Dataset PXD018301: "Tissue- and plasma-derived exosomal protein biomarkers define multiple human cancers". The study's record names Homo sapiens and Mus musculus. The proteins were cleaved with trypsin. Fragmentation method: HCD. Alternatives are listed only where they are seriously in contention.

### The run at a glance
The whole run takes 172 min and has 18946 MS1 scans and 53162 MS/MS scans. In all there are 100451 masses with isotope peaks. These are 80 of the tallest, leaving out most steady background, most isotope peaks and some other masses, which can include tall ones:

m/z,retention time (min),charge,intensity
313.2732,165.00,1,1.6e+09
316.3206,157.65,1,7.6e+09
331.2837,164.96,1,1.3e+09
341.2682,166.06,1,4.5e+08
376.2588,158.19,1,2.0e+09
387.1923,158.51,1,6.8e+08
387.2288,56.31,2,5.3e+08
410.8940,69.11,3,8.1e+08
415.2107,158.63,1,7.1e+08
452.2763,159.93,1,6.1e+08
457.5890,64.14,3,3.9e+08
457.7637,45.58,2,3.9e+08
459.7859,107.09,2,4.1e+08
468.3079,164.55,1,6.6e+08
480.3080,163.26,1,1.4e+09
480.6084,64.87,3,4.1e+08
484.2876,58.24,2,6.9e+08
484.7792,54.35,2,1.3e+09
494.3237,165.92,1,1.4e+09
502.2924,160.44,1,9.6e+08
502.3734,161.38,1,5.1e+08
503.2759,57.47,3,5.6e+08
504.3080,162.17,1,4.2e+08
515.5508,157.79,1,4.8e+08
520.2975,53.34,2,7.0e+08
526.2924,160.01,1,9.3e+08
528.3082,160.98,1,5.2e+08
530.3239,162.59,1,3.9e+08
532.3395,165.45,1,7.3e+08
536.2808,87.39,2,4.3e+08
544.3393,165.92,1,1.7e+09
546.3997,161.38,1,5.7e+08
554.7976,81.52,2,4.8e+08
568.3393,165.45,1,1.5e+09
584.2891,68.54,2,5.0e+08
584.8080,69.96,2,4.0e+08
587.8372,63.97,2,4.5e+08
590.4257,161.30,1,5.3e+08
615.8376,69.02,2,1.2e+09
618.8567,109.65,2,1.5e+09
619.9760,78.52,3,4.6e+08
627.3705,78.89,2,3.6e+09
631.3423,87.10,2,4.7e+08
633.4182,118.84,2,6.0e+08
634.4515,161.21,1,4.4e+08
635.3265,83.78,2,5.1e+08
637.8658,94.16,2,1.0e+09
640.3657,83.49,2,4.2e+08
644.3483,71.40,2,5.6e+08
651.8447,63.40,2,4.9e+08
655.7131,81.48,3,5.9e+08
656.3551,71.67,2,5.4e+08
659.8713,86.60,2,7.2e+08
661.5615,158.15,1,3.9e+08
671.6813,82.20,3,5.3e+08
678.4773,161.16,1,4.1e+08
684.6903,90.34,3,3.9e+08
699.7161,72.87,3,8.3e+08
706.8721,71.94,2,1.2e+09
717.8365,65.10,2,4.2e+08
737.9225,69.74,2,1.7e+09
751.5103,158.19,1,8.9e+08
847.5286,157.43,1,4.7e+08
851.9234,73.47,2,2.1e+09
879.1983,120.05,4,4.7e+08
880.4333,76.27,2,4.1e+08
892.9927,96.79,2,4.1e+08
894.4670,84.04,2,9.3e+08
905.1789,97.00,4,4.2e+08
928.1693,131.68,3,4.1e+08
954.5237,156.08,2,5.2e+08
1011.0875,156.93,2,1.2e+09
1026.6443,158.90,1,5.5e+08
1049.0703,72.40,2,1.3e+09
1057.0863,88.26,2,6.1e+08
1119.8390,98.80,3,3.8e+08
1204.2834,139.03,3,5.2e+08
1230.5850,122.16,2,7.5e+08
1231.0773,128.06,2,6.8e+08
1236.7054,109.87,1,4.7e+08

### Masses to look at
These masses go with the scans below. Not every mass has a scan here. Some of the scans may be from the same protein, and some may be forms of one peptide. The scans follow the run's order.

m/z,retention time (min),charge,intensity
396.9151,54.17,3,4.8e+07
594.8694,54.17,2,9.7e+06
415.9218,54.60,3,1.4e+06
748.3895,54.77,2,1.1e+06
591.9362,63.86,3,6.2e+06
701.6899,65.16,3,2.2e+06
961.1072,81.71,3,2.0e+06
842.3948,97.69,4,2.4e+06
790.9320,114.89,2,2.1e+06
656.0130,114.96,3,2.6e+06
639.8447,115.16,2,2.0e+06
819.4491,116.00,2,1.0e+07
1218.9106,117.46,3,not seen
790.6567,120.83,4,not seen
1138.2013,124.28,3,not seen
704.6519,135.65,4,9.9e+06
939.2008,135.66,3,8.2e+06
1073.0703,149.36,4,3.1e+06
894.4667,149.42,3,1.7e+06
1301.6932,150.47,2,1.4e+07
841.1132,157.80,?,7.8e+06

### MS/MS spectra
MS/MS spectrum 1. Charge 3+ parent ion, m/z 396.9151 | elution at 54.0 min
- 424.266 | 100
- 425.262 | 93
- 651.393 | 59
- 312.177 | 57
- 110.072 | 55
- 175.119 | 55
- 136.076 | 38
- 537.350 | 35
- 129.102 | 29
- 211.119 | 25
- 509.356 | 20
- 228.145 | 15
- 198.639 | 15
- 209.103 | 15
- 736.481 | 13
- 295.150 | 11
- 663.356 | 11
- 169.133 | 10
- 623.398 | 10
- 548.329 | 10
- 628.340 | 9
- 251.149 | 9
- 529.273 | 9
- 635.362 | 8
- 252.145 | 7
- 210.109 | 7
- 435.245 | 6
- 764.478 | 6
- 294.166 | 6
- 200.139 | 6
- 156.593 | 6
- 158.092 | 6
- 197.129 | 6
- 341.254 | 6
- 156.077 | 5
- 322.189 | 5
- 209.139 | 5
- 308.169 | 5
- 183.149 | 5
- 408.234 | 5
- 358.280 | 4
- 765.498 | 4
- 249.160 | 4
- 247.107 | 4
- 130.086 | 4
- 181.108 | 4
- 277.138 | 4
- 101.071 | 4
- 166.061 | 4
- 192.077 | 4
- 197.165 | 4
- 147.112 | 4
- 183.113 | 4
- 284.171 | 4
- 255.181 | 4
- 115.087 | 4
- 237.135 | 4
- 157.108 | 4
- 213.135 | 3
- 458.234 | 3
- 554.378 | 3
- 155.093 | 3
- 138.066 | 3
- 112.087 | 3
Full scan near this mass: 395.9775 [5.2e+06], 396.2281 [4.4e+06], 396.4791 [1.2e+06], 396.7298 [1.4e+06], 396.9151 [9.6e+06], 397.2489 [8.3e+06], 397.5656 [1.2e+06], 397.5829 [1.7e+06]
Annotation:
| m/z | ion |
|---|---|
| 175.12 | y1 |
| 312.18 | y2 |
| 156.59 | y2++ |
| 425.26 | y3 |
| 213.14 | y3++ |
| 228.15 | b2 |
| 424.27 | b4 |
| 537.35 | b5 |
| 651.39 | b6 |
| 764.48 | b7 |
| 157.11 | y1-H2O |
| 158.09 | y1-NH3 |
| 294.17 | y2-H2O |
| 295.15 | y2-NH3 |
| 408.23 | y3-NH3 |
| 635.36 | y5-NH3 |
| 211.12 | b2-NH3 |
| 308.17 | b3-NH3 |
| 509.36 | a5 |
| 623.40 | a6 |
| 736.48 | a7 |
| 169.13 | internal-PV-CO |
| 197.13 | internal-PV |
| 251.15 | internal-LH |
| 110.07 | imm. H |
| 112.09 | imm. R-NH3 |
Sequences that fit:
  ARPVINILHR (firm)
From: Integrin alpha-3 (Itga3, Q62470)
Likely interfering peptide: KVIQYLAHVASSHK [z=4] - y1 147.11, y2 284.17, b3 341.25, y4 458.23, y5 529.27, y6 628.34

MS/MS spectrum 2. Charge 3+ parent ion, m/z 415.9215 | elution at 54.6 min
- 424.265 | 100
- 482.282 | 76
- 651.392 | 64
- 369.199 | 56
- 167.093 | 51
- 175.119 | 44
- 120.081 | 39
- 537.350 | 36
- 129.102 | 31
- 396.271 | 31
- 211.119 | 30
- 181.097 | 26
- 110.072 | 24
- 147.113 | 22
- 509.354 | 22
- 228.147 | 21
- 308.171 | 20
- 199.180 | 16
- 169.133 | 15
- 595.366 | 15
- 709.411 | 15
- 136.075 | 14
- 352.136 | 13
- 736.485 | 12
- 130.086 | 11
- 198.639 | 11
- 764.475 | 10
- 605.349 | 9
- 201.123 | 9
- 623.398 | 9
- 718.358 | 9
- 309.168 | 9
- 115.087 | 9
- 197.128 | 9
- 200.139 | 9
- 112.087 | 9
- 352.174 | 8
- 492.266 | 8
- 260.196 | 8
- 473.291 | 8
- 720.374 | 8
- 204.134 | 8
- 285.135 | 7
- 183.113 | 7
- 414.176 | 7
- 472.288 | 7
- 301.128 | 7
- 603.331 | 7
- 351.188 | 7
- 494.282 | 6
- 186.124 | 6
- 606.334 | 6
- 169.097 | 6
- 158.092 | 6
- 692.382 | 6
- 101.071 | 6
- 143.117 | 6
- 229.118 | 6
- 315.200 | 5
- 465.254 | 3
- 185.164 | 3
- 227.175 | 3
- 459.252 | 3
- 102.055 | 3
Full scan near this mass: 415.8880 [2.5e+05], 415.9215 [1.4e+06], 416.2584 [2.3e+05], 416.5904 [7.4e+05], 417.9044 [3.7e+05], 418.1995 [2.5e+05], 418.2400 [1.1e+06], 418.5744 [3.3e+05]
Relative to scan 1, this peptide measures about 57.02 Da heavier. Shared peaks include that scan's b2, b4, b5, b6, b7 and y1. Moved by the same mass: scan 1's y2 to 369.20, y3 to 482.28.
Annotation:
| m/z | ion |
|---|---|
| 175.12 | y1 |
| 369.20 | y2 |
| 482.28 | y3 |
| 595.37 | y4 |
| 709.41 | y5 |
| 228.15 | b2 |
| 424.27 | b4 |
| 537.35 | b5 |
| 651.39 | b6 |
| 764.48 | b7 |
| 158.09 | y1-NH3 |
| 351.19 | y2-H2O |
| 352.17 | y2-NH3 |
| 465.25 | y3-NH3 |
| 692.38 | y5-NH3 |
| 211.12 | b2-NH3 |
| 308.17 | b3-NH3 |
| 396.27 | a4 |
| 509.35 | a5 |
| 623.40 | a6 |
| 736.49 | a7 |
| 169.13 | internal-PV-CO |
| 197.13 | internal-PV |
| 199.18 | internal-IL-CO |
| 227.18 | internal-IL |
| 110.07 | imm. H |
| 112.09 | imm. R-NH3 |
Sequences that fit:
  ARPVINILH[+57.0215]R (good)
From: Integrin alpha-3 (Itga3, Q62470)

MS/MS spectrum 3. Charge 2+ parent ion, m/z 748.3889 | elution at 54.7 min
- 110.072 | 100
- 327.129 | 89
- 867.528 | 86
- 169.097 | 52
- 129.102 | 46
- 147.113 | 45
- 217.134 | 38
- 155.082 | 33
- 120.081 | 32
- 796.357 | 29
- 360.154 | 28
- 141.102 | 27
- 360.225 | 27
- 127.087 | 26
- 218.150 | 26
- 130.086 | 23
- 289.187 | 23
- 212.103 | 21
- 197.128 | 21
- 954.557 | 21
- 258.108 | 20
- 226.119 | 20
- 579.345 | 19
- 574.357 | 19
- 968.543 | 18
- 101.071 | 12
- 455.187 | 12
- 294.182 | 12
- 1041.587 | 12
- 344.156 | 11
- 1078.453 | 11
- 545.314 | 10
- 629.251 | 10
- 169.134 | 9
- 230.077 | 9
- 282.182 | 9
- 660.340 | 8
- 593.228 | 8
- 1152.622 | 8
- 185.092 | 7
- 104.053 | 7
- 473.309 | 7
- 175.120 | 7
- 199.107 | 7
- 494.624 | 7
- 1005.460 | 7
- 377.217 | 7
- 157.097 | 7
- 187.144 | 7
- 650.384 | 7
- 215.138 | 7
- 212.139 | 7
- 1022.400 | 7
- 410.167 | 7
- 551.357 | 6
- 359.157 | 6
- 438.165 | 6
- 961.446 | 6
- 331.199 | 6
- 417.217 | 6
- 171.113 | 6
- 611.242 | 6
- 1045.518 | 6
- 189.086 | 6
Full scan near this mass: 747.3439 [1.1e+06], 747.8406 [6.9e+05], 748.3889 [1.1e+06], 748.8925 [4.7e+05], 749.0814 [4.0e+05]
Annotation:
| m/z | ion |
|---|---|
| 147.11 | y1 |
| 218.15 | y2 |
| 289.19 | y3 |
| 360.23 | y4 |
| 473.31 | y5 |
| 574.36 | y6 |
| 867.53 | y9 |
| 954.56 | y10 |
| 1041.59 | y11 |
| 155.08 | b2 |
| 212.10 | b3 |
| 327.13 | b4 |
| 455.19 | b5 |
| 629.25 | b7 |
| 129.10 | y1-H2O |
| 130.09 | y1-NH3 |
| 1152.62 | y12-NH3 |
| 438.17 | b5-NH3 |
| 611.24 | b7-H2O |
| 1005.46 | b11-H2O |
| 127.09 | a2 |
| 157.10 | internal-SP-CO |
| 169.13 | internal-PV-CO |
| 185.09 | internal-SP |
| 187.14 | internal-TL-CO |
| 197.13 | internal-PV |
| 215.14 | internal-TL |
| 230.08 | internal-GGD |
| 294.18 | internal-PPV |
| 101.07 | imm. Q |
Sequences that fit:
  PGGDQSSPPVTLAAAK (firm)
From: Integrin alpha-3 (Itga3, Q62470)

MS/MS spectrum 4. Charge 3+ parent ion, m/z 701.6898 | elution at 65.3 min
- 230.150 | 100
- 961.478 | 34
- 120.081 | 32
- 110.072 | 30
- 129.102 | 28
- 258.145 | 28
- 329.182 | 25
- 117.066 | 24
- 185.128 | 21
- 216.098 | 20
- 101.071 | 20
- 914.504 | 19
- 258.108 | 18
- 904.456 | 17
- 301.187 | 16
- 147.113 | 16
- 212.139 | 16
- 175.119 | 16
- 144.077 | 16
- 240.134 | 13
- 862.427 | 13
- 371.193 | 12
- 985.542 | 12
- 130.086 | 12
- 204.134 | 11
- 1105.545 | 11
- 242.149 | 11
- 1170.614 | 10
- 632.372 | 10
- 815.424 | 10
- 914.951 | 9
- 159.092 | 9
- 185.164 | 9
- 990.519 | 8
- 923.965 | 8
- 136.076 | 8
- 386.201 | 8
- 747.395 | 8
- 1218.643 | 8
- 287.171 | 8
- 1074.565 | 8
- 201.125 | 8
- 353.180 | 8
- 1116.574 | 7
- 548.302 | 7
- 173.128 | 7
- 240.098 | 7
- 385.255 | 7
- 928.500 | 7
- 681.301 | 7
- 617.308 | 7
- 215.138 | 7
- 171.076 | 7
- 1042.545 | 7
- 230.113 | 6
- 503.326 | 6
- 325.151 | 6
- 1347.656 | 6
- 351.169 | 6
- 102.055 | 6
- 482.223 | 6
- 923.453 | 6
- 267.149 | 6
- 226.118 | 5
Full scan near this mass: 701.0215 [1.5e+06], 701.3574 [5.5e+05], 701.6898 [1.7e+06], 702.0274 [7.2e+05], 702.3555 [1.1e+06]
Annotation:
| m/z | ion |
|---|---|
| 147.11 | y1 |
| 503.33 | y4 |
| 632.37 | y5 |
| 747.40 | y6 |
| 862.43 | y7 |
| 990.52 | y8 |
| 1105.55 | y9 |
| 1218.64 | y10 |
| 1347.66 | y11 |
| 923.45 | y15++ |
| 258.15 | b2 |
| 386.20 | b3 |
| 129.10 | y1-H2O |
| 130.09 | y1-NH3 |
| 914.95 | y15-NH3++ |
| 240.13 | b2-H2O |
| 117.07 | a1 |
| 230.15 | a2 |
| 353.18 | internal-IQE-H2O |
| 371.19 | internal-IQE |
| 101.07 | imm. Q |
| 102.06 | imm. E |
Sequences that fit:
  [+57.0215]-SIQEIQELDKDDESLRK (fair)
From: Rho GDP-dissociation inhibitor 1 (Arhgdia, Q99PT1), if the peptide is right

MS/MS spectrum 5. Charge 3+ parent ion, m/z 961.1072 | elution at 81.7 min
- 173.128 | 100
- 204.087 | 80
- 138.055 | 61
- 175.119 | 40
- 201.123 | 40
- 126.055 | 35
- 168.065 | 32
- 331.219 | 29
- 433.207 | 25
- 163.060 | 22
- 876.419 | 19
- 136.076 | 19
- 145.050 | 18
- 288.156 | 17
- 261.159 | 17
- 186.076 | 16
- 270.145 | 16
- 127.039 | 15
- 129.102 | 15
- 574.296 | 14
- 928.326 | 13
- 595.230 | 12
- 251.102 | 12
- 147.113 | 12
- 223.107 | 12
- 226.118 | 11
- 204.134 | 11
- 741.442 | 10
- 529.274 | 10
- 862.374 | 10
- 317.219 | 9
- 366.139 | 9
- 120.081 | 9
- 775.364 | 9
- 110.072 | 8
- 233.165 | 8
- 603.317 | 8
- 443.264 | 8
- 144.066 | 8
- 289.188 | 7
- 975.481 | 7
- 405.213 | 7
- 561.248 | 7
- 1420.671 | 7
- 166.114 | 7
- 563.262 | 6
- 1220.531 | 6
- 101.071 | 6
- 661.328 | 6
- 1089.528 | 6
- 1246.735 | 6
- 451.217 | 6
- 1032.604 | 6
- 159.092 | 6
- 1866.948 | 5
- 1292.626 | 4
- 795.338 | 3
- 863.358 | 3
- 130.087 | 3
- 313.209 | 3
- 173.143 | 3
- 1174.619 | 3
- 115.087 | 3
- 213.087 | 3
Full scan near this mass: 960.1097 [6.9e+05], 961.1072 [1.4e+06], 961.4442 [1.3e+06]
Annotation: none
Sequences that fit: unassigned

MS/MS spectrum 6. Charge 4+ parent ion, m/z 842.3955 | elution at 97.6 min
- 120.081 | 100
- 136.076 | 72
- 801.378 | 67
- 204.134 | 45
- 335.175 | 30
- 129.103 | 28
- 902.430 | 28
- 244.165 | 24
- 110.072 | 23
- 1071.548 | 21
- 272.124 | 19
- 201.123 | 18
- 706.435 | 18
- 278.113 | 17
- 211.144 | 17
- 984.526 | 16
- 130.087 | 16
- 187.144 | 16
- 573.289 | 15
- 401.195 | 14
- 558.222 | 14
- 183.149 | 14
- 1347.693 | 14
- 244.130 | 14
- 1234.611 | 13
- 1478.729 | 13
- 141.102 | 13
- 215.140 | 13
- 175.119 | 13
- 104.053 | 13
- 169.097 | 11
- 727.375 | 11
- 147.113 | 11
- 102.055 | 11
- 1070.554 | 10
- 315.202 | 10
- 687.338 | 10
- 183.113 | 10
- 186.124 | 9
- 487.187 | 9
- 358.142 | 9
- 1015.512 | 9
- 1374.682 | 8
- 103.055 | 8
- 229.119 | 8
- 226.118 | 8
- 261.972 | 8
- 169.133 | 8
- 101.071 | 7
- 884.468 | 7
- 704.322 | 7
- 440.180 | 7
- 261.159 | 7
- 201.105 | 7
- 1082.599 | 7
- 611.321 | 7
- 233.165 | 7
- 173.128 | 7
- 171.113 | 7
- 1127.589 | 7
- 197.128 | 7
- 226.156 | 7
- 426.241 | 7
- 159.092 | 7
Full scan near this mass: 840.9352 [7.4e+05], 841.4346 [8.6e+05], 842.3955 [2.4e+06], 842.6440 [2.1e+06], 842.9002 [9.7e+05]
Annotation:
| m/z | ion |
|---|---|
| 147.11 | y1 |
| 244.17 | y2 |
| 315.20 | y3 |
| 704.32 | y6 |
| 801.38 | y7 |
| 401.20 | y7++ |
| 902.43 | y8 |
| 1015.51 | y9 |
| 229.12 | b2 |
| 573.29 | b5 |
| 129.10 | y1-H2O |
| 130.09 | y1-NH3 |
| 226.16 | y2-H2O |
| 201.12 | a2 |
| 141.10 | internal-AP-CO |
| 169.10 | internal-AP |
| 187.14 | internal-LT-CO |
| 197.13 | internal-LT-H2O |
| 215.14 | internal-LT |
| 233.17 | internal-FL-CO |
| 244.13 | internal-DK |
| 261.16 | internal-FL |
| 358.14 | internal-PME |
| 440.18 | internal-YEF |
| 487.19 | internal-PMEE |
| 558.22 | internal-PMEEA |
| 102.06 | imm. E |
| 104.05 | imm. M |
| 120.08 | imm. F |
| 136.08 | imm. Y |
Sequences that fit:
  IDKTDYMVGSYGPRAEEYEFLTPMEEAPK (good)
From: Rho GDP-dissociation inhibitor 1 (Arhgdia, Q99PT1)

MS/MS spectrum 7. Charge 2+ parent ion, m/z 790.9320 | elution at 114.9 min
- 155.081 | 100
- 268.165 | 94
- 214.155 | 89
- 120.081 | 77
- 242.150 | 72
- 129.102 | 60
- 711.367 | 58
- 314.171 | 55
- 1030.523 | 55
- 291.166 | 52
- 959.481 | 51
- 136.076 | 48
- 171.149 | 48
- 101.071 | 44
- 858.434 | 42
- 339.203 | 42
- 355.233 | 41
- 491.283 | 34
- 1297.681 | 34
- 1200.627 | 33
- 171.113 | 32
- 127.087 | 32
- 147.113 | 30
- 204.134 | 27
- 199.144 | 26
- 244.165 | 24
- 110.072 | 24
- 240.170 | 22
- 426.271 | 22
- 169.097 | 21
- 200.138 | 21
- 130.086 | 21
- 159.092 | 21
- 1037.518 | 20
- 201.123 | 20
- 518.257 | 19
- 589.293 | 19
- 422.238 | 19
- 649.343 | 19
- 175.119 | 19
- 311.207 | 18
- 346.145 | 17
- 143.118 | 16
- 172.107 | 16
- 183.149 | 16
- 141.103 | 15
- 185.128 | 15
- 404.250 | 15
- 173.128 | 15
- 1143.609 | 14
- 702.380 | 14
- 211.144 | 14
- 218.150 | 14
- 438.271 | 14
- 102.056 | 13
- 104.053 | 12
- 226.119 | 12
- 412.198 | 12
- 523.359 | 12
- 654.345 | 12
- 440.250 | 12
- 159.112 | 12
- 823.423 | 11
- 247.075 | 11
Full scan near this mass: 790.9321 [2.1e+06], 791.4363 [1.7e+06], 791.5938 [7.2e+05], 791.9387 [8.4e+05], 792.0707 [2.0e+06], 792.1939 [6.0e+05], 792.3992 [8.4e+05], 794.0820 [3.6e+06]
Annotation:
| m/z | ion |
|---|---|
| 147.11 | y1 |
| 204.13 | y2 |
| 291.17 | y3 |
| 404.25 | y4 |
| 491.28 | y5 |
| 654.35 | y6 |
| 711.37 | y7 |
| 858.43 | y8 |
| 959.48 | y9 |
| 1030.52 | y10 |
| 1143.61 | y11 |
| 1200.63 | y12 |
| 1297.68 | y13 |
| 649.34 | y13++ |
| 171.11 | b2 |
| 438.27 | b5 |
| 129.10 | y1-H2O |
| 130.09 | y1-NH3 |
| 143.12 | a2 |
| 242.15 | internal-GLA |
| 268.17 | internal-GLP |
| 339.20 | internal-PGLA |
| 440.25 | internal-PGLAT |
| 120.08 | imm. F |
| 136.08 | imm. Y |
Sequences that fit:
  LGLPGLATFGYSLSGK (good)
From: Integrin alpha-3 (Itga3, Q62470)

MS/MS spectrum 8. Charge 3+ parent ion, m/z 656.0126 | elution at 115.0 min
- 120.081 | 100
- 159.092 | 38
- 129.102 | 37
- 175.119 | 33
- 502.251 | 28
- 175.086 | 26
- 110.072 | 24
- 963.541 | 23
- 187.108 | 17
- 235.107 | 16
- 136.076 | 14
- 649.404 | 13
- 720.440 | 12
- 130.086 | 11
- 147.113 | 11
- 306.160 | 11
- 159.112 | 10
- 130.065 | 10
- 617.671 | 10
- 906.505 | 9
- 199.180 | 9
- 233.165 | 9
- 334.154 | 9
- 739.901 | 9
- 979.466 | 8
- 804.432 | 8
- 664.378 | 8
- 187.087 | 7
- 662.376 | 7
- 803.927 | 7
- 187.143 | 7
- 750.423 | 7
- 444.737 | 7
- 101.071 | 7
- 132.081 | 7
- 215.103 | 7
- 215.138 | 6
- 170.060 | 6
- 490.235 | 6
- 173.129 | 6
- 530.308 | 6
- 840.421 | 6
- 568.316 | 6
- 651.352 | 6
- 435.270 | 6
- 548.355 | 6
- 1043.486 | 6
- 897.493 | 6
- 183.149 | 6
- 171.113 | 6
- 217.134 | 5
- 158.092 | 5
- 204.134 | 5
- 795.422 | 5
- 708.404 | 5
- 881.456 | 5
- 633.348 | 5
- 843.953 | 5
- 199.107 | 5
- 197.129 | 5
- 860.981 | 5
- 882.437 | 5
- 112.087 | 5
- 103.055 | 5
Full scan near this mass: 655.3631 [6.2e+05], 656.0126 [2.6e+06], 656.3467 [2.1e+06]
Annotation:
| m/z | ion |
|---|---|
| 175.12 | y1 |
| 435.27 | y3 |
| 548.36 | y4 |
| 649.40 | y5 |
| 720.44 | y6 |
| 963.54 | y8 |
| 530.31 | y13+++ |
| 617.67 | y15+++ |
| 444.74 | b7++ |
| 502.25 | b8++ |
| 158.09 | y1-NH3 |
| 843.95 | y14-NH3++ |
| 1043.49 | b9-NH3 |
| 235.11 | a2 |
| 187.11 | internal-VD-CO |
| 187.14 | internal-TL-CO |
| 197.13 | internal-TL-H2O |
| 215.10 | internal-VD |
| 215.14 | internal-TL |
| 112.09 | imm. R-NH3 |
| 120.08 | imm. F |
| 159.09 | imm. W |
Sequences that fit:
  DFDRVRVDGWATLFLR (firm)
From: Integrin alpha-3 (Itga3, Q62470)

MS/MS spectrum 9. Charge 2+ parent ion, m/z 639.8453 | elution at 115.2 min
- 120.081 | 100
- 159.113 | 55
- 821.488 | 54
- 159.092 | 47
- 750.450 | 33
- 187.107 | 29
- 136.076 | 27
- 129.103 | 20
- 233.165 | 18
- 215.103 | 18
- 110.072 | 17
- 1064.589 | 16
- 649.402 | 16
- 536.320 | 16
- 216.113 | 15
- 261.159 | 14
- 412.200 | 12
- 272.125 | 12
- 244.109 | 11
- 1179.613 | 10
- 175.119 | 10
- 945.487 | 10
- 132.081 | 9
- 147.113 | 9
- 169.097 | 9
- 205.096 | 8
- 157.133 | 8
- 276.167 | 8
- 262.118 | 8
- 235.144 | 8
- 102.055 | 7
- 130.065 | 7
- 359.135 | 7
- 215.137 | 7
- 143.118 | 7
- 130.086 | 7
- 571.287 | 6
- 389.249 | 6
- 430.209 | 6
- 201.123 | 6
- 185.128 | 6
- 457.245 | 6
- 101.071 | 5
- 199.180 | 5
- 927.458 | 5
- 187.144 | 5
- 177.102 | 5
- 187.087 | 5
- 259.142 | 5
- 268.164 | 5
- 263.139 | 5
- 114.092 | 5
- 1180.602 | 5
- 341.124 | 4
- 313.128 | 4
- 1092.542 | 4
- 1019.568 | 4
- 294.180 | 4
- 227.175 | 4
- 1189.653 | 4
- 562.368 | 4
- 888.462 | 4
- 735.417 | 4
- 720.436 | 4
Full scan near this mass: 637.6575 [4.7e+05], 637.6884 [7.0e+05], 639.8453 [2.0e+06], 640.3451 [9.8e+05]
Annotation:
| m/z | ion |
|---|---|
| 276.17 | y2 |
| 389.25 | y3 |
| 536.32 | y4 |
| 649.40 | y5 |
| 750.45 | y6 |
| 821.49 | y7 |
| 1064.59 | y9 |
| 1179.61 | y10 |
| 215.10 | b2 |
| 272.13 | b3 |
| 102.06 | y1-H2O |
| 259.14 | y2-NH3 |
| 187.11 | a2 |
| 187.14 | internal-TL-CO |
| 215.14 | internal-TL |
| 216.11 | internal-GW-CO |
| 233.17 | internal-LF-CO |
| 244.11 | internal-GW |
| 261.16 | internal-LF |
| 359.14 | internal-DGW |
| 120.08 | imm. F |
| 159.09 | imm. W |
Sequences that fit:
  VDGWATLFLRT (firm)
From: Integrin alpha-3 (Itga3, Q62470)

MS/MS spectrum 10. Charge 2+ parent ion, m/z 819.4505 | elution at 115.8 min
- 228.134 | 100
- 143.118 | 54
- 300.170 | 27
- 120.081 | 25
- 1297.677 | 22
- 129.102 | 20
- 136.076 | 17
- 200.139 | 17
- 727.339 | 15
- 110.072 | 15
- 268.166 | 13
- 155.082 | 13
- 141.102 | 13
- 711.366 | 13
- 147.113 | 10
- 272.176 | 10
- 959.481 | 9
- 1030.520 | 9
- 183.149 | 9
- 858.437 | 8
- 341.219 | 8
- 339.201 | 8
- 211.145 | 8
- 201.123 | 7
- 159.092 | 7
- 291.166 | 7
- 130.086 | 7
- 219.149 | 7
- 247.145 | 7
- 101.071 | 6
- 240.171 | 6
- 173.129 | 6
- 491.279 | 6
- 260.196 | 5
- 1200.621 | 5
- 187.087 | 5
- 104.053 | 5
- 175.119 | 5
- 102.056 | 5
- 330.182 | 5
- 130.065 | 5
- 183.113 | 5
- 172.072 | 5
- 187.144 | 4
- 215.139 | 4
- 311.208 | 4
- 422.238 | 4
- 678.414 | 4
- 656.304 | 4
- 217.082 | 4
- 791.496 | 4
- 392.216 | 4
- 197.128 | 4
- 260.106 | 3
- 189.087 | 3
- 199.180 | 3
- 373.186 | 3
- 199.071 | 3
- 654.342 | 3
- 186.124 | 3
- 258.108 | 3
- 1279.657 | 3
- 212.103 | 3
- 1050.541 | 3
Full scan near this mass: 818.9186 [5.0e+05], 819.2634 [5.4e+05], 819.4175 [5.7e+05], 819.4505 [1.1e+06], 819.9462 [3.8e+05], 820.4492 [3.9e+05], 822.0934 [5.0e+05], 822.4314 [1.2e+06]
Compared with scan 7, this peptide measures about 57.04 Da heavier. Recurring here: that scan's y5, y6, y7, y8, y9, y10, y12 and y13.
Annotation:
| m/z | ion |
|---|---|
| 147.11 | y1 |
| 291.17 | y3 |
| 491.28 | y5 |
| 654.34 | y6 |
| 711.37 | y7 |
| 858.44 | y8 |
| 959.48 | y9 |
| 1030.52 | y10 |
| 1200.62 | y12 |
| 1297.68 | y13 |
| 228.13 | b2 |
| 341.22 | b3 |
| 129.10 | y1-H2O |
| 130.09 | y1-NH3 |
| 186.12 | y2-H2O |
| 1279.66 | y13-H2O |
| 143.12 | a1 |
| 200.14 | a2 |
| 155.08 | internal-PG |
| 173.13 | internal-SL-CO |
| 183.11 | internal-SL-H2O |
| 183.15 | internal-LP-CO |
| 201.12 | internal-SL |
| 211.15 | internal-LP |
| 268.17 | internal-GLP |
| 339.20 | internal-PGLA |
| 120.08 | imm. F |
| 136.08 | imm. Y |
Sequences that fit:
  [+57.0215]-LGLPGLATFGYSLSGK (fair)
From: Integrin alpha-3 (Itga3, Q62470), if the peptide is right

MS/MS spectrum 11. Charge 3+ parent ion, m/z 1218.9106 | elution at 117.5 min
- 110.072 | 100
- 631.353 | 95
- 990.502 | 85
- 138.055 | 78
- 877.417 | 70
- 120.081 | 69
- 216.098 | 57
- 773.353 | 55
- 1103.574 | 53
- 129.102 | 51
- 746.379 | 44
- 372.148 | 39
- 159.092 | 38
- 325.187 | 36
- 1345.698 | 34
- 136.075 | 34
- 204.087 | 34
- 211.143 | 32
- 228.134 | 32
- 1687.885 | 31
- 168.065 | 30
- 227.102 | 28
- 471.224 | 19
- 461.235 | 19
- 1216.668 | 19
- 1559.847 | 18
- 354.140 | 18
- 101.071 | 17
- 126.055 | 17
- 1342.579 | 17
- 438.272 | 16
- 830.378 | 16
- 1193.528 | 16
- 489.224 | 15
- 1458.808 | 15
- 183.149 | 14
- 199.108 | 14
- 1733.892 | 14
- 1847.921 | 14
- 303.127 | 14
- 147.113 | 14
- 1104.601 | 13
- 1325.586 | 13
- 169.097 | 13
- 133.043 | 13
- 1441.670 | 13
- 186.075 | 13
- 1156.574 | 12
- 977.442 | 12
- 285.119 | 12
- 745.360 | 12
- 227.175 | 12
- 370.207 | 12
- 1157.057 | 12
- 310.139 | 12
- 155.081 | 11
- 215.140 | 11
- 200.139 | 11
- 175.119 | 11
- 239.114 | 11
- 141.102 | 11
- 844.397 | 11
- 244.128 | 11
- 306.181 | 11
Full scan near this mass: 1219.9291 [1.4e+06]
Annotation:
| m/z | ion |
|---|---|
| 147.11 | y1 |
| 631.35 | y5 |
| 746.38 | y6 |
| 877.42 | y7 |
| 990.50 | y8 |
| 1103.57 | y9 |
| 1216.67 | y10 |
| 1345.70 | y11 |
| 1458.81 | y12 |
| 1559.85 | y13 |
| 1687.89 | y14 |
| 1847.92 | y15 |
| 1156.57 | y19++ |
| 216.10 | b2 |
| 303.13 | b3 |
| 489.22 | b5 |
| 773.35 | b7 |
| 830.38 | b8 |
| 977.44 | b9 |
| 1342.58 | b12 |
| 129.10 | y1-H2O |
| 244.13 | y2-H2O |
| 285.12 | b3-H2O |
| 372.15 | b4-H2O |
| 471.22 | b5-H2O |
| 1193.53 | b11-H2O |
| 1325.59 | b12-NH3 |
| 461.24 | a5 |
| 745.36 | a7 |
| 199.11 | internal-PE-CO |
| 215.14 | internal-TL |
| 227.10 | internal-PE |
| 227.18 | internal-LL |
| 239.11 | internal-TH |
| 101.07 | imm. Q |
| 110.07 | imm. H |
| 120.08 | imm. F |
| 133.04 | imm. C(cam) |
Sequences that fit:
  SQSSVFHGFFSMPETHC[+57.0215]QTLELLLMDNVRDK with an M+1 precursor (firm)
From: Integrin alpha-3 (Itga3, Q62470)

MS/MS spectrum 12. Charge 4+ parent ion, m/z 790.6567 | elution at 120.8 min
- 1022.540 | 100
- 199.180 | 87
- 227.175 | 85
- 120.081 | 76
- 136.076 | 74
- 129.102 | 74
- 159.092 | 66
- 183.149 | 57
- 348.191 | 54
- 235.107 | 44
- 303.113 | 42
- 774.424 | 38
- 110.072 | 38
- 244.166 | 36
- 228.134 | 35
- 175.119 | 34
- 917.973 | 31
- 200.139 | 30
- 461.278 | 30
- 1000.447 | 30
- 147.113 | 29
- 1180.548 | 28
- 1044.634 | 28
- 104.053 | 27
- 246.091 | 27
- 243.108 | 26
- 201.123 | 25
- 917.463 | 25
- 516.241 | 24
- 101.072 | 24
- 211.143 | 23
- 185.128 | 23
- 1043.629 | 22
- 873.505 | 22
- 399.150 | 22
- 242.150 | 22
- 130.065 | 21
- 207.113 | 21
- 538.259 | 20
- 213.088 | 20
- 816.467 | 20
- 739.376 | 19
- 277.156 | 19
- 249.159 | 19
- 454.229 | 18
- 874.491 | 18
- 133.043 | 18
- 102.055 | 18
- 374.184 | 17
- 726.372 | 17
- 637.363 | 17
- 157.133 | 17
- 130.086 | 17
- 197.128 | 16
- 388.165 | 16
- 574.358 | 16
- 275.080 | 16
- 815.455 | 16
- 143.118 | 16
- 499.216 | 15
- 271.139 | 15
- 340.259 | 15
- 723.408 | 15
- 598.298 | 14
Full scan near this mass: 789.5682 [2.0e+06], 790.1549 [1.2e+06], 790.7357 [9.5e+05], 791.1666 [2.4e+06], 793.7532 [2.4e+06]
Annotation:
| m/z | ion |
|---|---|
| 175.12 | y1 |
| 538.26 | y4 |
| 739.38 | y12++ |
| 917.46 | y15++ |
| 1022.54 | y17++ |
| 516.24 | b5 |
| 726.37 | b7 |
| 1000.45 | b9 |
| 499.22 | b5-NH3 |
| 101.07 | imm. Q |
| 102.06 | imm. E |
| 120.08 | imm. F |
| 133.04 | imm. C(cam) |
| 917.97 | y15++ isotope |
Sequences that fit:
  SKGDQPLC[+57.0215]NIPIENILAVERLEEESFR with an M+3 precursor (good)
From: Ras GTPase-activating protein 3 (Rasa3, Q60790)

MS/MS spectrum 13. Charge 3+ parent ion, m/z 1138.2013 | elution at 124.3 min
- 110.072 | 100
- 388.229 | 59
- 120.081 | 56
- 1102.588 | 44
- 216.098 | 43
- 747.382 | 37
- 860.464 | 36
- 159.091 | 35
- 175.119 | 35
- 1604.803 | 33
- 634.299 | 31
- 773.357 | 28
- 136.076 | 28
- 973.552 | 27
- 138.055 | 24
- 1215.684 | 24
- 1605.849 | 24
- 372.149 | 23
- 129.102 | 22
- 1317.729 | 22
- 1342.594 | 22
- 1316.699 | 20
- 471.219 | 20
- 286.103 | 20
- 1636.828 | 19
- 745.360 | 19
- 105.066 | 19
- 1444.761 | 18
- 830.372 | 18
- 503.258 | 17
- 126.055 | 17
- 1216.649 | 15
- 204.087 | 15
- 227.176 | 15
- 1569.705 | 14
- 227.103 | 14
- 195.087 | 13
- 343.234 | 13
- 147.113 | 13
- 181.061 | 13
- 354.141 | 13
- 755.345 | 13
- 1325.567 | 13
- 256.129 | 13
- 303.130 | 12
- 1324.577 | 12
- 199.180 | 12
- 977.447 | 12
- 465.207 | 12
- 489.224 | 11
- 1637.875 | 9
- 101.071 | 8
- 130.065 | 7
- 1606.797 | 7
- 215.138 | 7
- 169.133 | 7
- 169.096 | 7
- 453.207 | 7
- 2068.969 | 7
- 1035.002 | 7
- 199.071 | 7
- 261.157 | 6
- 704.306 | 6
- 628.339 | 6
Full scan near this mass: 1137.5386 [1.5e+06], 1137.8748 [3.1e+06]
Annotation:
| m/z | ion |
|---|---|
| 175.12 | y1 |
| 388.23 | y3 |
| 503.26 | y4 |
| 634.30 | y5 |
| 747.38 | y6 |
| 860.46 | y7 |
| 973.55 | y8 |
| 1102.59 | y9 |
| 1215.68 | y10 |
| 1316.70 | y11 |
| 1444.76 | y12 |
| 1604.80 | y13 |
| 1035.00 | y17++ |
| 216.10 | b2 |
| 303.13 | b3 |
| 489.22 | b5 |
| 773.36 | b7 |
| 830.37 | b8 |
| 977.45 | b9 |
| 1342.59 | b12 |
| 199.07 | b2-NH3 |
| 286.10 | b3-NH3 |
| 372.15 | b4-H2O |
| 471.22 | b5-H2O |
| 755.35 | b7-H2O |
| 1324.58 | b12-H2O |
| 1325.57 | b12-NH3 |
| 745.36 | a7 |
| 195.09 | internal-HG |
| 199.18 | internal-LL-CO |
| 215.14 | internal-TL |
| 227.10 | internal-PE |
| 227.18 | internal-LL |
| 465.21 | internal-PETH |
| 101.07 | imm. Q |
| 110.07 | imm. H |
| 120.08 | imm. F |
Sequences that fit:
  SQSSVFHGFFSMPETHC[+57.0215]QTLELLLMDNVR with an M+2 precursor (firm)
From: Integrin alpha-3 (Itga3, Q62470)

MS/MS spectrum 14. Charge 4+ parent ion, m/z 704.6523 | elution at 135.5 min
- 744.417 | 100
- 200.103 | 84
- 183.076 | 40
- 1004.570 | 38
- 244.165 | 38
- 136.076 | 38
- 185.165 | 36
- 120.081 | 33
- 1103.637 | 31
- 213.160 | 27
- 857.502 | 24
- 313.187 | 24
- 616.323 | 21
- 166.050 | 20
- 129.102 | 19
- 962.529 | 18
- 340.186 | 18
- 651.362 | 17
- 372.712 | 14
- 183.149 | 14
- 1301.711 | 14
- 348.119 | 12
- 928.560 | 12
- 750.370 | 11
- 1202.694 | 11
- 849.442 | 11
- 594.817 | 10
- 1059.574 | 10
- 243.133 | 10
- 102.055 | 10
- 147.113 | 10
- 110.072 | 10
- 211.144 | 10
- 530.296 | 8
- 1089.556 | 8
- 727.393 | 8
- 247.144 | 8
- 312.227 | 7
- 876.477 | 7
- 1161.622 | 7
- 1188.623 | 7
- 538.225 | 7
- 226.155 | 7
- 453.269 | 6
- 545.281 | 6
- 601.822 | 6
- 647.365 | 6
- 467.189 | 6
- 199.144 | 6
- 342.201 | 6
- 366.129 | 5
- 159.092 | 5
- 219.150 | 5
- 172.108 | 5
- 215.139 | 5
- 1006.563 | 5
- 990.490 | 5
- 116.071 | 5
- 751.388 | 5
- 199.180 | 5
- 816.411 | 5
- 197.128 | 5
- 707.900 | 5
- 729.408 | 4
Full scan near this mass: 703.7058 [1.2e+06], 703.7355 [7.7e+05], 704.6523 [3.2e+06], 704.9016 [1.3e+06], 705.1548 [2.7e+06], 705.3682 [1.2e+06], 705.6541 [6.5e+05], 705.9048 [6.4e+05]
Annotation:
| m/z | ion |
|---|---|
| 147.11 | y1 |
| 647.37 | y5 |
| 744.42 | y6 |
| 372.71 | y6++ |
| 857.50 | y7 |
| 1004.57 | y8 |
| 1103.64 | y9 |
| 200.10 | b2 |
| 313.19 | b3 |
| 1161.62 | b11 |
| 129.10 | y1-H2O |
| 727.39 | y6-NH3 |
| 183.08 | b2-NH3 |
| 172.11 | a2 |
| 183.15 | internal-PI-CO |
| 185.17 | internal-LV-CO |
| 199.14 | internal-VV |
| 211.14 | internal-PI |
| 213.16 | internal-LV |
| 215.14 | internal-IE-CO |
| 219.15 | internal-VF-CO |
| 243.13 | internal-IE |
| 247.14 | internal-VF |
| 312.23 | internal-LVV |
| 340.19 | internal-PIE |
| 342.20 | internal-ELV |
| 453.27 | internal-PIEL |
| 467.19 | internal-HDVD |
| 102.06 | imm. E |
| 110.07 | imm. H |
| 120.08 | imm. F |
Sequences that fit:
  AQLVVIAHDVDPIELVVFLPALC[+57.0215]RK (good)
From: Large ribosomal subunit protein eL8 (Rpl7a, P12970)

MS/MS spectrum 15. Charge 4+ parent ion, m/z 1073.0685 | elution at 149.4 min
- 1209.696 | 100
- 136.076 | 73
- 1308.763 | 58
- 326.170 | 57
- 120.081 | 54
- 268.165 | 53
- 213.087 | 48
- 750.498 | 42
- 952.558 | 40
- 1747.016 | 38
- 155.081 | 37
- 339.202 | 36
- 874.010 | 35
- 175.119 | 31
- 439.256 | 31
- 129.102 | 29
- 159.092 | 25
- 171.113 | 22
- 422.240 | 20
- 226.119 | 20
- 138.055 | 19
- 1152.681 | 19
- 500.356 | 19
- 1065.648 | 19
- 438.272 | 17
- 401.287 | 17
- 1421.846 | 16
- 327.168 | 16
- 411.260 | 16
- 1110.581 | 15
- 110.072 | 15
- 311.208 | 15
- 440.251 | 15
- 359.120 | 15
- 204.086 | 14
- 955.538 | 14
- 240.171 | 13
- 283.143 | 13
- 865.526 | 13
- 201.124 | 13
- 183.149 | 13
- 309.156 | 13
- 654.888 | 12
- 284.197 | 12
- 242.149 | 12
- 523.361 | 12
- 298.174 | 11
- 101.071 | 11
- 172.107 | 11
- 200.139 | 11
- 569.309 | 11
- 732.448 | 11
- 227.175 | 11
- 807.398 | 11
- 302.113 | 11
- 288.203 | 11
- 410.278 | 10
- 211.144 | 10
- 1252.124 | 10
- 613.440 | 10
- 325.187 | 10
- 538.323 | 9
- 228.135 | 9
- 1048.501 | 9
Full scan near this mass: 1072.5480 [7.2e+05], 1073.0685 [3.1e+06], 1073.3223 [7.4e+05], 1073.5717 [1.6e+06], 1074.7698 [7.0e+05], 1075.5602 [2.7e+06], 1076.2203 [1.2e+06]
Annotation:
| m/z | ion |
|---|---|
| 175.12 | y1 |
| 288.20 | y2 |
| 401.29 | y3 |
| 500.36 | y4 |
| 613.44 | y5 |
| 750.50 | y6 |
| 865.53 | y7 |
| 952.56 | y8 |
| 1065.65 | y9 |
| 1152.68 | y10 |
| 1209.70 | y11 |
| 1308.76 | y12 |
| 654.89 | y12++ |
| 1421.85 | y13 |
| 1747.02 | y16 |
| 874.01 | y16++ |
| 955.54 | y17++ |
| 171.11 | b2 |
| 284.20 | b3 |
| 438.27 | b5 |
| 410.28 | a5 |
| 155.08 | internal-PG |
| 183.15 | internal-LP-CO |
| 200.14 | internal-NL-CO |
| 201.12 | internal-SL |
| 211.14 | internal-LP |
| 213.09 | internal-PD |
| 227.18 | internal-LL |
| 228.14 | internal-NL |
| 242.15 | internal-GLA |
| 268.17 | internal-GLP |
| 325.19 | internal-GLPG |
| 326.17 | internal-PDL |
| 339.20 | internal-PGLA |
| 359.12 | internal-DEN |
| 439.26 | internal-PDLL |
| 440.25 | internal-PGLAT |
| 538.32 | internal-PDLLV |
| 110.07 | imm. H |
| 120.08 | imm. F |
| 136.08 | imm. Y |
Sequences that fit:
  LGLPGLATFGYSLSGKMDVDENLYPDLLVGSLSDHIVLLR with an M+1 precursor (fair)
  LGLPGLATFGYSLSGKMDVDEN[+0.9840]LYPDLLVGSLSDHIVLLR (speculative)
The extra dalton could be deamidation or an isotope peak.
From: Integrin alpha-3 (Itga3, Q62470)

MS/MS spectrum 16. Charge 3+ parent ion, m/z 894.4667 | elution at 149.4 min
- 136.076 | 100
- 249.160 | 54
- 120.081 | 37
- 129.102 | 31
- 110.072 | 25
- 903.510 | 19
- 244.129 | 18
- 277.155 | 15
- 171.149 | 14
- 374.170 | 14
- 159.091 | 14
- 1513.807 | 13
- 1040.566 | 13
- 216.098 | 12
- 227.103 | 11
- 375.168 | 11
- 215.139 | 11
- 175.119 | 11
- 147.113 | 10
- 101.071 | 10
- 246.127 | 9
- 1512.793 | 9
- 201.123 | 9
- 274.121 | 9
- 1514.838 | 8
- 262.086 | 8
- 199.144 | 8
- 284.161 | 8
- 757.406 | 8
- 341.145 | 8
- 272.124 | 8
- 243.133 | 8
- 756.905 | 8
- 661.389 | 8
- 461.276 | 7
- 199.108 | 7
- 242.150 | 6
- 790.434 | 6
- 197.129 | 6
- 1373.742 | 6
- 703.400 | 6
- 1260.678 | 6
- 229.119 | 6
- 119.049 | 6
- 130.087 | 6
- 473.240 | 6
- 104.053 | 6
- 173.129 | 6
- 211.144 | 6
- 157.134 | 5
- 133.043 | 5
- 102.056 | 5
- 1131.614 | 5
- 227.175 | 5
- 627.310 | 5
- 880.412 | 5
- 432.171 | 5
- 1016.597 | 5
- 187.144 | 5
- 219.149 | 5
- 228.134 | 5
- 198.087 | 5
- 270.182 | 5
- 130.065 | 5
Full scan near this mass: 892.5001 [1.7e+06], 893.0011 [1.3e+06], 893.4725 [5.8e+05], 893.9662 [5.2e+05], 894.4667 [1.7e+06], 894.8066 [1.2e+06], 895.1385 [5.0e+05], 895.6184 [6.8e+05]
Annotation:
| m/z | ion |
|---|---|
| 147.11 | y1 |
| 461.28 | y4 |
| 661.39 | y6 |
| 790.43 | y7 |
| 903.51 | y8 |
| 1016.60 | y9 |
| 1131.61 | y10 |
| 1260.68 | y11 |
| 1373.74 | y12 |
| 277.16 | b2 |
| 129.10 | y1-H2O |
| 130.09 | y1-NH3 |
| 249.16 | a2 |
| 432.17 | internal-TNTD |
| 102.06 | imm. E |
| 104.05 | imm. M |
| 136.08 | imm. Y |
Sequences that fit:
  YITNTDVLEMKLEDILESINSIK (good)
From: Transmembrane emp24 domain-containing protein 5 (Tmed5, Q9CXE7)

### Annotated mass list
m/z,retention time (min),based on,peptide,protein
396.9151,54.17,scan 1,ARPVINILHR,Itga3
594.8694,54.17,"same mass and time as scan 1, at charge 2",ARPVINILHR,Itga3
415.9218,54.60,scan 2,ARPVINILH[+57.0215]R,Itga3
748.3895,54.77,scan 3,PGGDQSSPPVTLAAAK,Itga3
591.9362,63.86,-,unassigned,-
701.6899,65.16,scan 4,[+57.0215]-SIQEIQELDKDDESLRK (uncertain),"Arhgdia, if the peptide is right"
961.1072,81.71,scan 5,unassigned,-
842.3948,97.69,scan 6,IDKTDYMVGSYGPRAEEYEFLTPMEEAPK,Arhgdia
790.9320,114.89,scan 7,LGLPGLATFGYSLSGK,Itga3
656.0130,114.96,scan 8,DFDRVRVDGWATLFLR,Itga3
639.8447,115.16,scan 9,VDGWATLFLRT,Itga3
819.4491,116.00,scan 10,[+57.0215]-LGLPGLATFGYSLSGK (uncertain),"Itga3, if the peptide is right"
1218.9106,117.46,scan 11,SQSSVFHGFFSMPETHC[+57.0215]QTLELLLMDNVRDK with an M+1 precursor,Itga3
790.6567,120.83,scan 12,SKGDQPLC[+57.0215]NIPIENILAVERLEEESFR with an M+3 precursor,Rasa3
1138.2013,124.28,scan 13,SQSSVFHGFFSMPETHC[+57.0215]QTLELLLMDNVR with an M+2 precursor,Itga3
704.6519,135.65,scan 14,AQLVVIAHDVDPIELVVFLPALC[+57.0215]RK,Rpl7a
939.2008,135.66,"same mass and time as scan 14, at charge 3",AQLVVIAHDVDPIELVVFLPALC[+57.0215]RK,Rpl7a
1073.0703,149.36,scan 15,LGLPGLATFGYSLSGKMDVDENLYPDLLVGSLSDHIVLLR with an M+1 precursor (uncertain),Itga3
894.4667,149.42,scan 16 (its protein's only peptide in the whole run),YITNTDVLEMKLEDILESINSIK,Tmed5 (rests on one peptide)
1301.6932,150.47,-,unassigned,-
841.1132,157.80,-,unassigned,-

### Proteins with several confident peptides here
- Scans 1, 2, 3, 7, 8, 9, 11, 13 and 15: 8 peptides of Integrin alpha-3 (Itga3, Q62470). These scans cover residues 423-472, 535-565, 881-896 and 946-962 of its 1053 residues. Scan 10 may belong here too.